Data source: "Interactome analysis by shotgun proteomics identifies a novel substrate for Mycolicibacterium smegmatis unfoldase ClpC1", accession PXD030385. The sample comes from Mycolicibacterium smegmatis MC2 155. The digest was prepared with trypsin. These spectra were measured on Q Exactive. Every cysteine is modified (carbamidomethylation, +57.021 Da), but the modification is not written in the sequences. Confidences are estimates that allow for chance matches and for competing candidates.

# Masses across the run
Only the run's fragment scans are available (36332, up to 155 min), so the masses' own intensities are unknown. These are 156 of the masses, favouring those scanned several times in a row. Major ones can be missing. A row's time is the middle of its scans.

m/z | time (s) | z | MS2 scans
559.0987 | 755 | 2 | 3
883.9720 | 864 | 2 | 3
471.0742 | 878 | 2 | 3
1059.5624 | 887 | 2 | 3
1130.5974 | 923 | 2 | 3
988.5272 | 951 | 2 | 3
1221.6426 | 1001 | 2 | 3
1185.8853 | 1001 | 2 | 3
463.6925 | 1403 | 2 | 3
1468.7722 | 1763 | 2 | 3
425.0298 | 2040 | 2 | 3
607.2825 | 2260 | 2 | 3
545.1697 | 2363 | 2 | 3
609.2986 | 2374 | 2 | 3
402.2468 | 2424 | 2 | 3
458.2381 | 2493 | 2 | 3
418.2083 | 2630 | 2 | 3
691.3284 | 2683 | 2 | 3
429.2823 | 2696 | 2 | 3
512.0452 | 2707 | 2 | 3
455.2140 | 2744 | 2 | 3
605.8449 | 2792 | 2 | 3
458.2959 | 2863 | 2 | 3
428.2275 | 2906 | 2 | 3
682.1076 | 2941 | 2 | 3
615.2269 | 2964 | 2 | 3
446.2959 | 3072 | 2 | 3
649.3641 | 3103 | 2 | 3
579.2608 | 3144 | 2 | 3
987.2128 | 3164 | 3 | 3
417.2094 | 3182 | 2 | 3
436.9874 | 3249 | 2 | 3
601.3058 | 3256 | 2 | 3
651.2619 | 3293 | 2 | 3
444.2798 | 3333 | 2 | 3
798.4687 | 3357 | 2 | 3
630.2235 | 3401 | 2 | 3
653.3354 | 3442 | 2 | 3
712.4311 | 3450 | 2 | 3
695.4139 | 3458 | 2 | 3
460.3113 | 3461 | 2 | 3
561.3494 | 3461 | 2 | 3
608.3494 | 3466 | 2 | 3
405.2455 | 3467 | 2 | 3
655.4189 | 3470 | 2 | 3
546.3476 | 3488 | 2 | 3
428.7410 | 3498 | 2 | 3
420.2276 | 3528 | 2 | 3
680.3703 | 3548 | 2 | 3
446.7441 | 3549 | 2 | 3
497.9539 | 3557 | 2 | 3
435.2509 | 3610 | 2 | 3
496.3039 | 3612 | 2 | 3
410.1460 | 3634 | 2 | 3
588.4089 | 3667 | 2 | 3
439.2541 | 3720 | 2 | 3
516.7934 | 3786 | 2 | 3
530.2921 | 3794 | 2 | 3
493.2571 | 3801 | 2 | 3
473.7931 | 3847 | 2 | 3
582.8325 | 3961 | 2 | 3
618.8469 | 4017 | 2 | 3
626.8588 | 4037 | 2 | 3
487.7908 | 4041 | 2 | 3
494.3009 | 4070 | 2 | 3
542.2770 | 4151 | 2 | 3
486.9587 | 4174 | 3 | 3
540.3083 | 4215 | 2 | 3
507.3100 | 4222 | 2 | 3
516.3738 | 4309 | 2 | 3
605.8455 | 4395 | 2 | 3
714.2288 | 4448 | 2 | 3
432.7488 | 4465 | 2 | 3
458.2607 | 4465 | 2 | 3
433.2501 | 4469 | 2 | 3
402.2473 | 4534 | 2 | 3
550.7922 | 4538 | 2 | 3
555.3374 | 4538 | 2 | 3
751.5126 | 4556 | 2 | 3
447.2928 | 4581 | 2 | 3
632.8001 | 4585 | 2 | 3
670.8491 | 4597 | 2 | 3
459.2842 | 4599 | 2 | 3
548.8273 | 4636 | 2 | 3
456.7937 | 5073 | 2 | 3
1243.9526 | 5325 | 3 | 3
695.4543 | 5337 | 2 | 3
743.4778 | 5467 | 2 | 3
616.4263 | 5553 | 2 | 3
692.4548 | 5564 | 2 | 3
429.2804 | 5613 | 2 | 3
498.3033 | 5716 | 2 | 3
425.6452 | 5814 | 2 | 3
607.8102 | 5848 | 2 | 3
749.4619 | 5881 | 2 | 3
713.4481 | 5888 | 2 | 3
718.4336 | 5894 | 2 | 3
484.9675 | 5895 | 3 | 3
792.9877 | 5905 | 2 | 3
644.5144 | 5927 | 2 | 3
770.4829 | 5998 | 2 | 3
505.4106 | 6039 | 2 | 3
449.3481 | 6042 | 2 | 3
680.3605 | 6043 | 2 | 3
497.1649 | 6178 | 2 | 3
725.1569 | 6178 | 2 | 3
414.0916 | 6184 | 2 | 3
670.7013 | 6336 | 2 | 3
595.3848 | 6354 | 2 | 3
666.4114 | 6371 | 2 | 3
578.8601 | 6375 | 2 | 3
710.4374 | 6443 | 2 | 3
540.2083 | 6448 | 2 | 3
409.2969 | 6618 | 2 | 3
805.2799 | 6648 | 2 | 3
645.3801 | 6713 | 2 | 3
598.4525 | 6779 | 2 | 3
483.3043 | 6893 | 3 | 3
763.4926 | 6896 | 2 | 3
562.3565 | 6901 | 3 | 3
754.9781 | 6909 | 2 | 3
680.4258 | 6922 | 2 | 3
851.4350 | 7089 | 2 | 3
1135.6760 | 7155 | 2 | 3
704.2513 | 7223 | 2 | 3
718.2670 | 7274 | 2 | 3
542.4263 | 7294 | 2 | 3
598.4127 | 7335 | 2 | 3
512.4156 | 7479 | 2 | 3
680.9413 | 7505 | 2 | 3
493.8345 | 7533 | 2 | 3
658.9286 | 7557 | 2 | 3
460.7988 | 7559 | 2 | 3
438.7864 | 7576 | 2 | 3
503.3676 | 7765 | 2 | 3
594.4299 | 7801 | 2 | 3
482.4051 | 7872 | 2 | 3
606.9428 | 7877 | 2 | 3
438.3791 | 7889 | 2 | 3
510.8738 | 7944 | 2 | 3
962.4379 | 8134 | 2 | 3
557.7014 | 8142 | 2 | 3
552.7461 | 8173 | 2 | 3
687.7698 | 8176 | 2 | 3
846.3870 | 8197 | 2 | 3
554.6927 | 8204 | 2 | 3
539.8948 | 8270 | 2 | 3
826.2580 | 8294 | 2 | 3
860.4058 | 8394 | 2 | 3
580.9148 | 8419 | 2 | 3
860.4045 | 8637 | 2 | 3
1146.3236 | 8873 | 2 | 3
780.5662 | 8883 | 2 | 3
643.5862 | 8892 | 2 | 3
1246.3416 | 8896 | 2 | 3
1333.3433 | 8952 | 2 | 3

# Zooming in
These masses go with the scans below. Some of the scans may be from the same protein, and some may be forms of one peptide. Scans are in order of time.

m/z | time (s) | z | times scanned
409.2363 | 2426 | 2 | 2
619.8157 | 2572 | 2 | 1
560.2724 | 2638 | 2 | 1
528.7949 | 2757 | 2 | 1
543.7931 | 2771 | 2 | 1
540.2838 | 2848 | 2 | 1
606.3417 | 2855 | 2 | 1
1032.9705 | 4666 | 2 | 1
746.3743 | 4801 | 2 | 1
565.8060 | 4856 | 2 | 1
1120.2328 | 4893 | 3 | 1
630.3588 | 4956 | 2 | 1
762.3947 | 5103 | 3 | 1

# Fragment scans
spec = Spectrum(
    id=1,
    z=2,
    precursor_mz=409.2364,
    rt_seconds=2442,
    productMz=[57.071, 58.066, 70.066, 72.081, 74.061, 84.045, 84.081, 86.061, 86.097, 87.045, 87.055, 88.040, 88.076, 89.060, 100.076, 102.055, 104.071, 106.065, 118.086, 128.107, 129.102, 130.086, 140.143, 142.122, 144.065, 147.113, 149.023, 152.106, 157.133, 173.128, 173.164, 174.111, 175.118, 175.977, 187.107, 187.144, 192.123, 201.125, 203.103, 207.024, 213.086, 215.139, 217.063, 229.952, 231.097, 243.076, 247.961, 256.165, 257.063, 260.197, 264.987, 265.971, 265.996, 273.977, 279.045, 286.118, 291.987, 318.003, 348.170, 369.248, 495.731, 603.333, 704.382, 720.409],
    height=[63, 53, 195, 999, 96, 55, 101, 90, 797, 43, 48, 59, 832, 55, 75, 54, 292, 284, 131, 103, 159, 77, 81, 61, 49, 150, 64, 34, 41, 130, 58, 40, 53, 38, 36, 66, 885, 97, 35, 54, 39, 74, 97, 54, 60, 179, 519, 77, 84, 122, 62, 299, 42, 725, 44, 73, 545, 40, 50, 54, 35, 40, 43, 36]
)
Peptide: LTDVELK
Chance of being right: 0.95
Source protein: TROVE domain protein (MSMEI_1162, I7FFJ8)
Ion assignments:
V immonium: 72.081
T immonium: 74.061
E-18 immonium: 84.045
K-17 immonium: 84.081
L/I immonium: 86.097
D immonium: 88.040
E immonium: 102.055
y1-18: 129.102
y1-17: 130.086
y1: 147.113
a2: 187.144
b2: 215.139
y2: 260.197
y5: 603.333
y6: 704.382

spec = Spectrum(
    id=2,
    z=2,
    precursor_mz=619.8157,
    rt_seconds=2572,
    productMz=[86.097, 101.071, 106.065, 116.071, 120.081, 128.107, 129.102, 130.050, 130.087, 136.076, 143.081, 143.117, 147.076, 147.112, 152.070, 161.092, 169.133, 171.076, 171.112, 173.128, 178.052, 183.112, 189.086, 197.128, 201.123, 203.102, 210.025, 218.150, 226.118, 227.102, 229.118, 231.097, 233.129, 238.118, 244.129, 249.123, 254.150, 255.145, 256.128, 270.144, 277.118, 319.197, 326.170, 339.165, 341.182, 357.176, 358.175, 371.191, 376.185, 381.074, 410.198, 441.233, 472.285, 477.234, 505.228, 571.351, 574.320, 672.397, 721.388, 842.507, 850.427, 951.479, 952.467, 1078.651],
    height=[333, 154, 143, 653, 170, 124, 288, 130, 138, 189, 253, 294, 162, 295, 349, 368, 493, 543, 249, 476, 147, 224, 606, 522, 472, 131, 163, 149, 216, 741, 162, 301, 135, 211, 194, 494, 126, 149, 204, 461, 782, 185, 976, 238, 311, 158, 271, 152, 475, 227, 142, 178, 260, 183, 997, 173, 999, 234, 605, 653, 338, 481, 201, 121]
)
Peptide: STVTEFPSATAK
Chance of being right: 0.99
Source protein: Large ribosomal subunit protein uL22 (rplV, A0QSD6)
Ion assignments:
F immonium: 120.081
y1-18: 129.102
y1-17: 130.087
y1: 147.112
a2: 161.092
b2-18: 171.076
b2: 189.086
y2-17: 201.123
y2: 218.150
int ATA-18: 226.118
int PSA-18: 238.118
int ATA: 244.129
int PSA: 256.128
b3-18: 270.144
y3: 319.197
int PSAT: 357.176
b4-18: 371.191
int VTEF: 477.234
y6: 574.320
y7: 721.388
y8: 850.427
y9: 951.479

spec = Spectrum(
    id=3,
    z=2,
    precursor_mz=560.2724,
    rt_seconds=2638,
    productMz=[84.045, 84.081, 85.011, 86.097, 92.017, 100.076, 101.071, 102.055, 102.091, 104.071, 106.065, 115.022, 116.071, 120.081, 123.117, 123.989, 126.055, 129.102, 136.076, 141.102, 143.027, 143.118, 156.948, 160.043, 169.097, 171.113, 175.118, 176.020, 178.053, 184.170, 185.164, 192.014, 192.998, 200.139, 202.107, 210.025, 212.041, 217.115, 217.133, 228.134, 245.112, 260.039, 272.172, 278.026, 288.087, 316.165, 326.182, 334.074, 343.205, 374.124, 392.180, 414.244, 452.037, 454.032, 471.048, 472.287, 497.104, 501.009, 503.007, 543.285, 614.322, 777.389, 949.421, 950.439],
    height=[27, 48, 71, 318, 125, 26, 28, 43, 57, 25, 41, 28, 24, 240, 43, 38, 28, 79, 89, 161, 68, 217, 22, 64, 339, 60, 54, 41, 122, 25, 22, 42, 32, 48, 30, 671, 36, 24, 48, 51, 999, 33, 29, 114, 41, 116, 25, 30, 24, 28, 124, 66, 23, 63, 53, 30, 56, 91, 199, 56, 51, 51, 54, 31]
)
Peptide: GLGDYAEAPAR
Chance of being right: 0.99
Source protein: TROVE domain protein (MSMEI_1162, I7FFJ8)
Ion assignments:
E-18 immonium: 84.045
L/I immonium: 86.097
E immonium: 102.055
Y immonium: 136.076
a2: 143.118
b2: 171.113
y1: 175.118
a3: 200.139
b3: 228.134
y3-17: 326.182
y3: 343.205
y4: 414.244
y5: 543.285
y6: 614.322
y7: 777.389
y9: 949.421

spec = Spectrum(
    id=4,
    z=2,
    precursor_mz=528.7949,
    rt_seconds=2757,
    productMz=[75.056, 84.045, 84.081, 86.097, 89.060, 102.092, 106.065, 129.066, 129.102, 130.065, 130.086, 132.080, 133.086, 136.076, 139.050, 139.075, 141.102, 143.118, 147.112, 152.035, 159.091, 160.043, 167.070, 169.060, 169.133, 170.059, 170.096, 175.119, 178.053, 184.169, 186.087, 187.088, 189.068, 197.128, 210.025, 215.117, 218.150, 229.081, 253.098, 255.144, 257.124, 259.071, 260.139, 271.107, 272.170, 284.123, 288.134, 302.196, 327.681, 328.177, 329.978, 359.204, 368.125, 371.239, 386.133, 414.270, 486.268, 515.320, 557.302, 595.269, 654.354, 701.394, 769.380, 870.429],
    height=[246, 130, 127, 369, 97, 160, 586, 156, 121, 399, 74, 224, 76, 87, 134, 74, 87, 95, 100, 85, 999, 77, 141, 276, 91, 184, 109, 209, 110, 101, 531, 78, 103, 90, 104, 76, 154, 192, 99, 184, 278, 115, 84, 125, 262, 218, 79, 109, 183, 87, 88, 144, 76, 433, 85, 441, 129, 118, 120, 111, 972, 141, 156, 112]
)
Peptide: GQAVWTPVAK
Chance of being right: 0.99
Source protein: TROVE domain protein (MSMEI_1162, I7FFJ8)
Ion assignments:
Q-17 immonium: 84.045
K-17 immonium: 84.081
y1-18: 129.102
y1-17: 130.086
y1: 147.112
W immonium: 159.091
b2-17: 169.060
b2: 186.087
b2 iso1: 187.088
y2: 218.150
b3: 257.124
y4: 414.270
y5: 515.320
y6: 701.394
Apparently also in the isolation window: WTDPADVPR/2 at m/z 528.76, with y1 175.119, y2 272.170, b2 288.134, y3 371.239, y4 486.268, y5 557.302, y6 654.354, y7 769.380, y8 870.429

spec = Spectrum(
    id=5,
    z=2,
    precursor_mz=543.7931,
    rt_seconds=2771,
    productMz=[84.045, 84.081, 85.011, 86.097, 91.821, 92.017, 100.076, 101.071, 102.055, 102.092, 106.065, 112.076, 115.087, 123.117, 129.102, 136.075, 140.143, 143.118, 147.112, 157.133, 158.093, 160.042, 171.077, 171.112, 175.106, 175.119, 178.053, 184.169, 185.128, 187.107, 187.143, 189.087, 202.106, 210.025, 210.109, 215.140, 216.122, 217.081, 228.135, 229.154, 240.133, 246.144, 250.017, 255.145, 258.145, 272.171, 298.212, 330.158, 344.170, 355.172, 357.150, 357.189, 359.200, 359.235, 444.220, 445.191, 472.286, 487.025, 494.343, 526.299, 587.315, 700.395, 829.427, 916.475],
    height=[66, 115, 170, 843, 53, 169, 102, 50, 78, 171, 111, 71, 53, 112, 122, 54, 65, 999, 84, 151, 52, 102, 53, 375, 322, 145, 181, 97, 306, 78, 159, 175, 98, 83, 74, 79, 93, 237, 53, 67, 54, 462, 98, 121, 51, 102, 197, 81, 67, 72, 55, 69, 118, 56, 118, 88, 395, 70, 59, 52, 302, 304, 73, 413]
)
Peptide: AVSELDISPR
Chance of being right: 0.99
Source protein: TROVE domain protein (MSMEI_1162, I7FFJ8)
Ion assignments:
E-18 immonium: 84.045
L/I immonium: 86.097
E immonium: 102.055
a2: 143.118
y1-17: 158.093
b2: 171.112
y1: 175.119
int VS: 187.107
int SE-28: 189.087
int SE: 217.081
b3-18: 240.133
y2-17: 255.145
b3: 258.145
y2: 272.171
y3: 359.200
int SELD: 445.191
y4: 472.286
y5: 587.315
y6: 700.395
y7: 829.427
y8: 916.475

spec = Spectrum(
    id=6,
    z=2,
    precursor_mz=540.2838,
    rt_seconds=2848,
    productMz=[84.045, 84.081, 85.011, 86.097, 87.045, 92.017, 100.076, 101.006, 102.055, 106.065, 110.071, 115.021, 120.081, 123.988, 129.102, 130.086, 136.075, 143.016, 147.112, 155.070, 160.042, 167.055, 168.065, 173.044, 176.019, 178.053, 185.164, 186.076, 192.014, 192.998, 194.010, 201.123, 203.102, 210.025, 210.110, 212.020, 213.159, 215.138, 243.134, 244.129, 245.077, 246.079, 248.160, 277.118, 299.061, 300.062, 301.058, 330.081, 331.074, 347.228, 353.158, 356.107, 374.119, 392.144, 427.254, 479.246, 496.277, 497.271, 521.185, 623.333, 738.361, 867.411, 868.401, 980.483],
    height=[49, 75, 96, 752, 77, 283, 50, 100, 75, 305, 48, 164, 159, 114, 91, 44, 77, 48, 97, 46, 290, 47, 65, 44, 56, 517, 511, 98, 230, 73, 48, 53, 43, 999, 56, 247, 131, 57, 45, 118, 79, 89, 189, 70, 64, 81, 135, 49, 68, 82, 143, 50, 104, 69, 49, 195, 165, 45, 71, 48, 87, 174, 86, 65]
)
Peptide: VLEDEFVTK
Chance of being right: 0.99
Source protein: 3-oxoacyl-(Acyl-carrier-protein) synthase 1 KasA (kasA, I7FPP0)
Ion assignments:
E-18 immonium: 84.045
K-17 immonium: 84.081
L/I immonium: 86.097
E immonium: 102.055
F immonium: 120.081
y1-18: 129.102
y1-17: 130.086
y1: 147.112
a2: 185.164
b2: 213.159
y2: 248.160
y3: 347.228
int EDE-18: 356.107
int EDE: 374.119
int DEF: 392.144
int EDEF: 521.185
y5: 623.333
y6: 738.361
y7: 867.411
y8: 980.483

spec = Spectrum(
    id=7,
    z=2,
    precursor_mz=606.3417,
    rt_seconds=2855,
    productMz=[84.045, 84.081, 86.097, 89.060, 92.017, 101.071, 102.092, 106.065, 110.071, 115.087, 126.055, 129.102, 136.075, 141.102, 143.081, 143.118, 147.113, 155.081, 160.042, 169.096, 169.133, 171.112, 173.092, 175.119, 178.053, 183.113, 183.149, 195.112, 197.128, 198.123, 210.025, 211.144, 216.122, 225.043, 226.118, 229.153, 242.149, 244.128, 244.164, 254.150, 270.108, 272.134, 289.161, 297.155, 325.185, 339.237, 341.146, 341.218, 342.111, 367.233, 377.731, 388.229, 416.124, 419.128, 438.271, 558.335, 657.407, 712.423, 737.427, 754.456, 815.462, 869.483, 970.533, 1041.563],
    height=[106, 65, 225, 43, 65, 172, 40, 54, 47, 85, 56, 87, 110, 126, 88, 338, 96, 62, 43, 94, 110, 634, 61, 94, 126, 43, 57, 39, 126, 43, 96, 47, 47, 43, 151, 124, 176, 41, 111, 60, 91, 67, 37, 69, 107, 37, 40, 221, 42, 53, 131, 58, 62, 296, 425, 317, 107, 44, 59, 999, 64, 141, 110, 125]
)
Peptide: VAATDPVGLVNR
Chance of being right: 0.99
Source protein: TROVE domain protein (MSMEI_1162, I7FFJ8)
Ion assignments:
L/I immonium: 86.097
int AA-28: 115.087
int AA: 143.081
a2: 143.118
int AT-18: 155.081
int PV-28: 169.133
b2: 171.112
int AT: 173.092
y1: 175.119
int PV: 197.128
int AAT-18: 226.118
b3: 242.149
int AAT: 244.128
int PVG: 254.150
y2-17: 272.134
y2: 289.161
b4-18: 325.185
int PVGL: 367.233
y7^2: 377.731
y3: 388.229
y5: 558.335
y6: 657.407
y7-17: 737.427
y7: 754.456
y8: 869.483
y9: 970.533
y10: 1041.563
Apparently also in the isolation window: APQVYTIPPPK/2 at m/z 605.84, with y1 147.113, b2 169.096, y2 244.164, b3 297.155, y3 341.218, y4 438.271, y7 815.462

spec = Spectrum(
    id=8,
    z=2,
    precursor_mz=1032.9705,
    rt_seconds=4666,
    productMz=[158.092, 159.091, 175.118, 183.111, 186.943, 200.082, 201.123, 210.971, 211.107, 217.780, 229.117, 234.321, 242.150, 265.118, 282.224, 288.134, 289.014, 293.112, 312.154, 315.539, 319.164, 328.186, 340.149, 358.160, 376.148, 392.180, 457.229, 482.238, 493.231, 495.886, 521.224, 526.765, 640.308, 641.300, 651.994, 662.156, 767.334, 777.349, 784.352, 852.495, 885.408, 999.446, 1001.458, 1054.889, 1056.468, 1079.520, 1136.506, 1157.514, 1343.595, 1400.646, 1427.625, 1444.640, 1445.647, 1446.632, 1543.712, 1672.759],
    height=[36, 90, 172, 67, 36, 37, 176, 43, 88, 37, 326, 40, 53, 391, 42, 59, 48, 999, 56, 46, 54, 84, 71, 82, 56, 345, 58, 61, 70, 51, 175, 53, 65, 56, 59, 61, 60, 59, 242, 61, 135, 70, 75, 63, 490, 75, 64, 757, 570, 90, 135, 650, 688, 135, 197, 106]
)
Peptide: YEVEVTWTGNTGSGTSGYR selected as M+1
Chance of being right: 0.99
Source protein: OsmC-like protein (MSMEG_0552, A0QPX5)
Ion assignments:
y1-17: 158.092
W immonium: 159.091
y1: 175.118
int VT-18: 183.111
int VT: 201.123
int EV-18: 211.107
int EV: 229.117
a2: 265.118
int TW: 288.134
b2: 293.112
int VEV: 328.186
int EVE-18: 340.149
int EVE: 358.160
b3: 392.180
int EVEV: 457.229
y4: 482.238
a4: 493.231
b4: 521.224
y6: 640.308
y8-17: 767.334
y8: 784.352
y9: 885.408
y10: 999.446
y11: 1056.468
y12: 1157.514
y13: 1343.595
y14-17: 1427.625
y14: 1444.640
y14 iso1: 1445.647
y15: 1543.712
y16: 1672.759

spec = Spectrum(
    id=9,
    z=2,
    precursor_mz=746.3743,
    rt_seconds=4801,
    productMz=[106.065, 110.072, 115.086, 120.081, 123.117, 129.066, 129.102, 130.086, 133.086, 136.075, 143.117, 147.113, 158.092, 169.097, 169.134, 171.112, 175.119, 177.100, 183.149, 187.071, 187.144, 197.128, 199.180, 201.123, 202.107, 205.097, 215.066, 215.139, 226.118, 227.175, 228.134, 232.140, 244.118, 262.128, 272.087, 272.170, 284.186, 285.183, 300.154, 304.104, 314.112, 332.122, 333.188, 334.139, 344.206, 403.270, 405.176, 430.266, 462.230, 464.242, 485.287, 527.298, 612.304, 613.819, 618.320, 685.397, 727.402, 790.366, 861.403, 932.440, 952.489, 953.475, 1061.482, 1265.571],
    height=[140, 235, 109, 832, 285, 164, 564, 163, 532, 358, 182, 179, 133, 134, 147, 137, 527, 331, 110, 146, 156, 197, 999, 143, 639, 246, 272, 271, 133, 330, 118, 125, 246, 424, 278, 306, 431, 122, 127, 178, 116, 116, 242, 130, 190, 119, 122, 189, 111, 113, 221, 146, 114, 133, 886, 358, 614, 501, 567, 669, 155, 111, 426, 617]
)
Peptide: LIGFEAAGDGVETGR
Chance of being right: 0.99
Source protein: Tryptophan synthase beta chain (trpB, I7G1G4)
Ion assignments:
F immonium: 120.081
y1-17: 158.092
y1: 175.119
a2: 199.180
b2: 227.175
y2: 232.140
y3: 333.188
int GFE: 334.139
int GFEA: 405.176
y4: 462.230
y6: 618.320
y8: 790.366
y9: 861.403
y10: 932.440
y11: 1061.482
y13: 1265.571

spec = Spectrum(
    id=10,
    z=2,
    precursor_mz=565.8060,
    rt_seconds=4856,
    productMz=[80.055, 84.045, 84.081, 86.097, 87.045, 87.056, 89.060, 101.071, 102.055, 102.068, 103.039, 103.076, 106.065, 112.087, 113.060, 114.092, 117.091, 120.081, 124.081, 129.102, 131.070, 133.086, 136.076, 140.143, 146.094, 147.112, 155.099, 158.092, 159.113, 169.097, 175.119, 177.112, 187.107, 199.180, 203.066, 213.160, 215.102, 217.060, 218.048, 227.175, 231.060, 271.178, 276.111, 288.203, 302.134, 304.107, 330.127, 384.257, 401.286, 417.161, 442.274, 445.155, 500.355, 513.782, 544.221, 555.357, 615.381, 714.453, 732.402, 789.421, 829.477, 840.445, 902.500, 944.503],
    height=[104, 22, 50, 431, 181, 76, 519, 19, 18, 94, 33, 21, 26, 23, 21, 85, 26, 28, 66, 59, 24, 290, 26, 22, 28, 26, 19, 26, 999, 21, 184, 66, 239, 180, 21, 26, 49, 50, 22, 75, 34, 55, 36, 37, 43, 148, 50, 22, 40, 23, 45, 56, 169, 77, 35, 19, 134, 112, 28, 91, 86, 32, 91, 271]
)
Peptide: SVDDVDVLLR
Chance of being right: 0.99
Source protein: Imidazole glycerol phosphate synthase subunit HisF (hisF, A0QX87)
Ion assignments:
L/I immonium: 86.097
R-17 immonium: 112.087
y1-17: 158.092
a2: 159.113
b2-18: 169.097
y1: 175.119
b2: 187.107
int LL-28: 199.180
int DD-28: 203.066
int VL: 213.160
int VD: 215.102
int LL: 227.175
int DD: 231.060
y2-17: 271.178
y2: 288.203
b3: 302.134
int VDD: 330.127
y3-17: 384.257
y3: 401.286
b4: 417.161
int DDVD: 445.155
y4: 500.355
y5: 615.381
y6: 714.453
y7: 829.477
y8: 944.503

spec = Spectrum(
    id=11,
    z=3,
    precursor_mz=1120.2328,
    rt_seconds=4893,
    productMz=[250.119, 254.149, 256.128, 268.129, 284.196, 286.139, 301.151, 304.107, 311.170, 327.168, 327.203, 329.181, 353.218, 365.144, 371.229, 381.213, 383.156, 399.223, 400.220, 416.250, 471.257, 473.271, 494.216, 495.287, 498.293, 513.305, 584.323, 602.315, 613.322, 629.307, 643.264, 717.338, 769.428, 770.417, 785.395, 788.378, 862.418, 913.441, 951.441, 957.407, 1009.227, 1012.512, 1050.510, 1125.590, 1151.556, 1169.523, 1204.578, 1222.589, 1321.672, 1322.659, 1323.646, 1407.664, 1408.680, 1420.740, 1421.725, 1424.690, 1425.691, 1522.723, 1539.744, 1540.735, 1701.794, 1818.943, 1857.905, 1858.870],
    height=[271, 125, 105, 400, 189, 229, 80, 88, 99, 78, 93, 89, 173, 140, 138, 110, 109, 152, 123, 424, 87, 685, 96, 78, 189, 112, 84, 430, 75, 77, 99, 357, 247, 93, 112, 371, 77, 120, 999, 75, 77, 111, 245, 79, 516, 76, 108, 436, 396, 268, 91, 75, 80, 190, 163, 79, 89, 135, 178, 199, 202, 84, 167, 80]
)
Peptide: VIASAAANAQNNEGLDPSTLVVATVYADEGPTAK selected as M+1
Chance of being right: 0.85
Also possible: VIASAAANAQN(+0.98)NEGLDPSTLVVATVYADEGPTAK, 0.05
Deamidation and a 13C precursor both add about 1 Da.
Source protein: Large ribosomal subunit protein uL22 (rplV, A0QSD6)
Ion assignments under the best match:
int GPT: 256.128
b3: 284.196
int GLD: 286.139
int ASAA: 301.151
int GPTA: 327.168
b4-18: 353.218
b4: 371.229
y4-17: 399.223
y4: 416.250
y5: 473.271
b6-18: 495.287
int PSTLV: 498.293
b6: 513.305
y6: 602.315
y7: 717.338
b9: 769.428
y8: 788.378
y9: 951.441
y10: 1050.510
y11: 1151.556
y12-18: 1204.578
y12: 1222.589
y13: 1321.672
b15-17: 1407.664
b15-17 iso1: 1408.680
y14: 1420.740
b15: 1424.690
b15 iso1: 1425.691
b16-17: 1522.723
b16: 1539.744
b16 iso1: 1540.735
y18: 1818.943

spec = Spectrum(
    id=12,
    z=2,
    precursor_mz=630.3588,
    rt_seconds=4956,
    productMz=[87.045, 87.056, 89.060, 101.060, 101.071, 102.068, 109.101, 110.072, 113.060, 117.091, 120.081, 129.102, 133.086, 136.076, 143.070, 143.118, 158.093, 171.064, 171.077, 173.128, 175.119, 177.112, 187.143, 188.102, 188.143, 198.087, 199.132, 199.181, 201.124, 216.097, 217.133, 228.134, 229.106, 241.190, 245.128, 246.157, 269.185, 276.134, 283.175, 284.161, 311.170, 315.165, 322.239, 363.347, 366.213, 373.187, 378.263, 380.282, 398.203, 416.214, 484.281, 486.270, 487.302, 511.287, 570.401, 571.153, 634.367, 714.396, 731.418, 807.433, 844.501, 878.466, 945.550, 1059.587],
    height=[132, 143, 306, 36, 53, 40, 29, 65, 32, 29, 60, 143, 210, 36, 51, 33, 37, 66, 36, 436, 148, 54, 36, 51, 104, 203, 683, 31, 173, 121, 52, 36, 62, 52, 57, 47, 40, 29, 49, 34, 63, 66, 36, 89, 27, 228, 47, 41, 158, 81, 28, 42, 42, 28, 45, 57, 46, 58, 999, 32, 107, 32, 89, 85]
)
Peptide: SLNTLPFQIAR
Chance of being right: 0.99
Source protein: Small ribosomal subunit protein uS4 (rpsD, A0QSL7)
Ion assignments:
N immonium: 87.056
Q immonium: 101.071
F immonium: 120.081
y1-17: 158.093
a2: 173.128
y1: 175.119
int NT-28: 188.102
int NT-18: 198.087
b2: 201.124
int NT: 216.097
int PF-28: 217.133
int LN: 228.134
int PF: 245.128
y2: 246.157
int FQ: 276.134
b3: 315.165
y6^2: 366.213
int PFQ: 373.187
b4-18: 398.203
b4: 416.214
int LPFQ: 486.270
y4: 487.302
b5-18: 511.287
y5: 634.367
y6-17: 714.396
y6: 731.418
y7: 844.501
y8: 945.550
y9: 1059.587

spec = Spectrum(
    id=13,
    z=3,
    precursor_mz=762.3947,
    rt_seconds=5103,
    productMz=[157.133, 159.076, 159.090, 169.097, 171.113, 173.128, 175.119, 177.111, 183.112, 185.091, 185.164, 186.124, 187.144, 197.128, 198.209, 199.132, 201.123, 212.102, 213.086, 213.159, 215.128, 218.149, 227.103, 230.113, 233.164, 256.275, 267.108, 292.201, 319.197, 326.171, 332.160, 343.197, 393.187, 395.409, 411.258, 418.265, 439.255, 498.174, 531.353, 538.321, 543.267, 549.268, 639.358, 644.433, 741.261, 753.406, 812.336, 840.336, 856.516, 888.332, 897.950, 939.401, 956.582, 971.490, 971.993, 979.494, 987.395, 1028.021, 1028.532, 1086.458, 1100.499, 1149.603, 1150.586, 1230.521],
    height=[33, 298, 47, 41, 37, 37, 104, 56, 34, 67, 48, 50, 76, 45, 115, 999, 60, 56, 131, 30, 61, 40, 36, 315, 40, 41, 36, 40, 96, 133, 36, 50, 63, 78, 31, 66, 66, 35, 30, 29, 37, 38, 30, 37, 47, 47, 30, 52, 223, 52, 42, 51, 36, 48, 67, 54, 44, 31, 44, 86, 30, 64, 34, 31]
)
Peptide: TGALFACEHENVVPDLIVTAK selected as M+1
Chance of being right: 0.99
Source protein: 4-aminobutyrate aminotransferase (gabT, I7FWM6)
Ion assignments:
b2: 159.076
y2-17: 201.123
b3-18: 212.102
y2: 218.149
b3: 230.113
y3: 319.197
int PDL: 326.171
b4: 343.197
y4: 418.265
int PDLI: 439.255
int ACEH: 498.174
y5: 531.353
int PDLIV: 538.321
y6: 644.433
y8: 856.516
y16^2: 897.950
y17^2: 971.490
y17^2 iso1: 971.993
y18^2: 1028.021
y18^2 iso1: 1028.532
b11: 1230.521

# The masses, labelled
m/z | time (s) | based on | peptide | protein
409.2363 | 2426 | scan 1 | LTDVELK | TROVE domain protein (I7FFJ8)
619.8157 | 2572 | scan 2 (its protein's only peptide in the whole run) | STVTEFPSATAK | rplV (rests on one peptide)
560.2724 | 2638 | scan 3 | GLGDYAEAPAR | TROVE domain protein (I7FFJ8)
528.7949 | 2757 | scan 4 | GQAVWTPVAK | TROVE domain protein (I7FFJ8)
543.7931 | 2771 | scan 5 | AVSELDISPR | TROVE domain protein (I7FFJ8)
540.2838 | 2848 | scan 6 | VLEDEFVTK | kasA
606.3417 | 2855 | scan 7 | VAATDPVGLVNR | TROVE domain protein (I7FFJ8)
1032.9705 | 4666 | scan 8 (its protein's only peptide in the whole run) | YEVEVTWTGNTGSGTSGYR selected as M+1 | OsmC-like protein (A0QPX5) (rests on one peptide)
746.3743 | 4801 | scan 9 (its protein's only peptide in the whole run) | LIGFEAAGDGVETGR | trpB (rests on one peptide)
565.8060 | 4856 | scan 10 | SVDDVDVLLR | hisF
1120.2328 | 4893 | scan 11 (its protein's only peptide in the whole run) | VIASAAANAQNNEGLDPSTLVVATVYADEGPTAK selected as M+1 | rplV (rests on one peptide)
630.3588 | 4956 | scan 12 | SLNTLPFQIAR | rpsD
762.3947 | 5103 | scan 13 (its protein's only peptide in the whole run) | TGALFACEHENVVPDLIVTAK selected as M+1 | gabT (rests on one peptide)

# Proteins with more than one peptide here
- Scans 1, 3, 4, 5 and 7: 5 peptides of TROVE domain protein (MSMEI_1162, I7FFJ8). These scans cover residues 82-93, 218-235, 368-377 and 455-464 of its 575 residues.
- Scans 2 and 11: 2 peptides of Large ribosomal subunit protein uL22 (rplV, A0QSD6). These scans cover residues 2-13 and 57-90 of its 153 residues.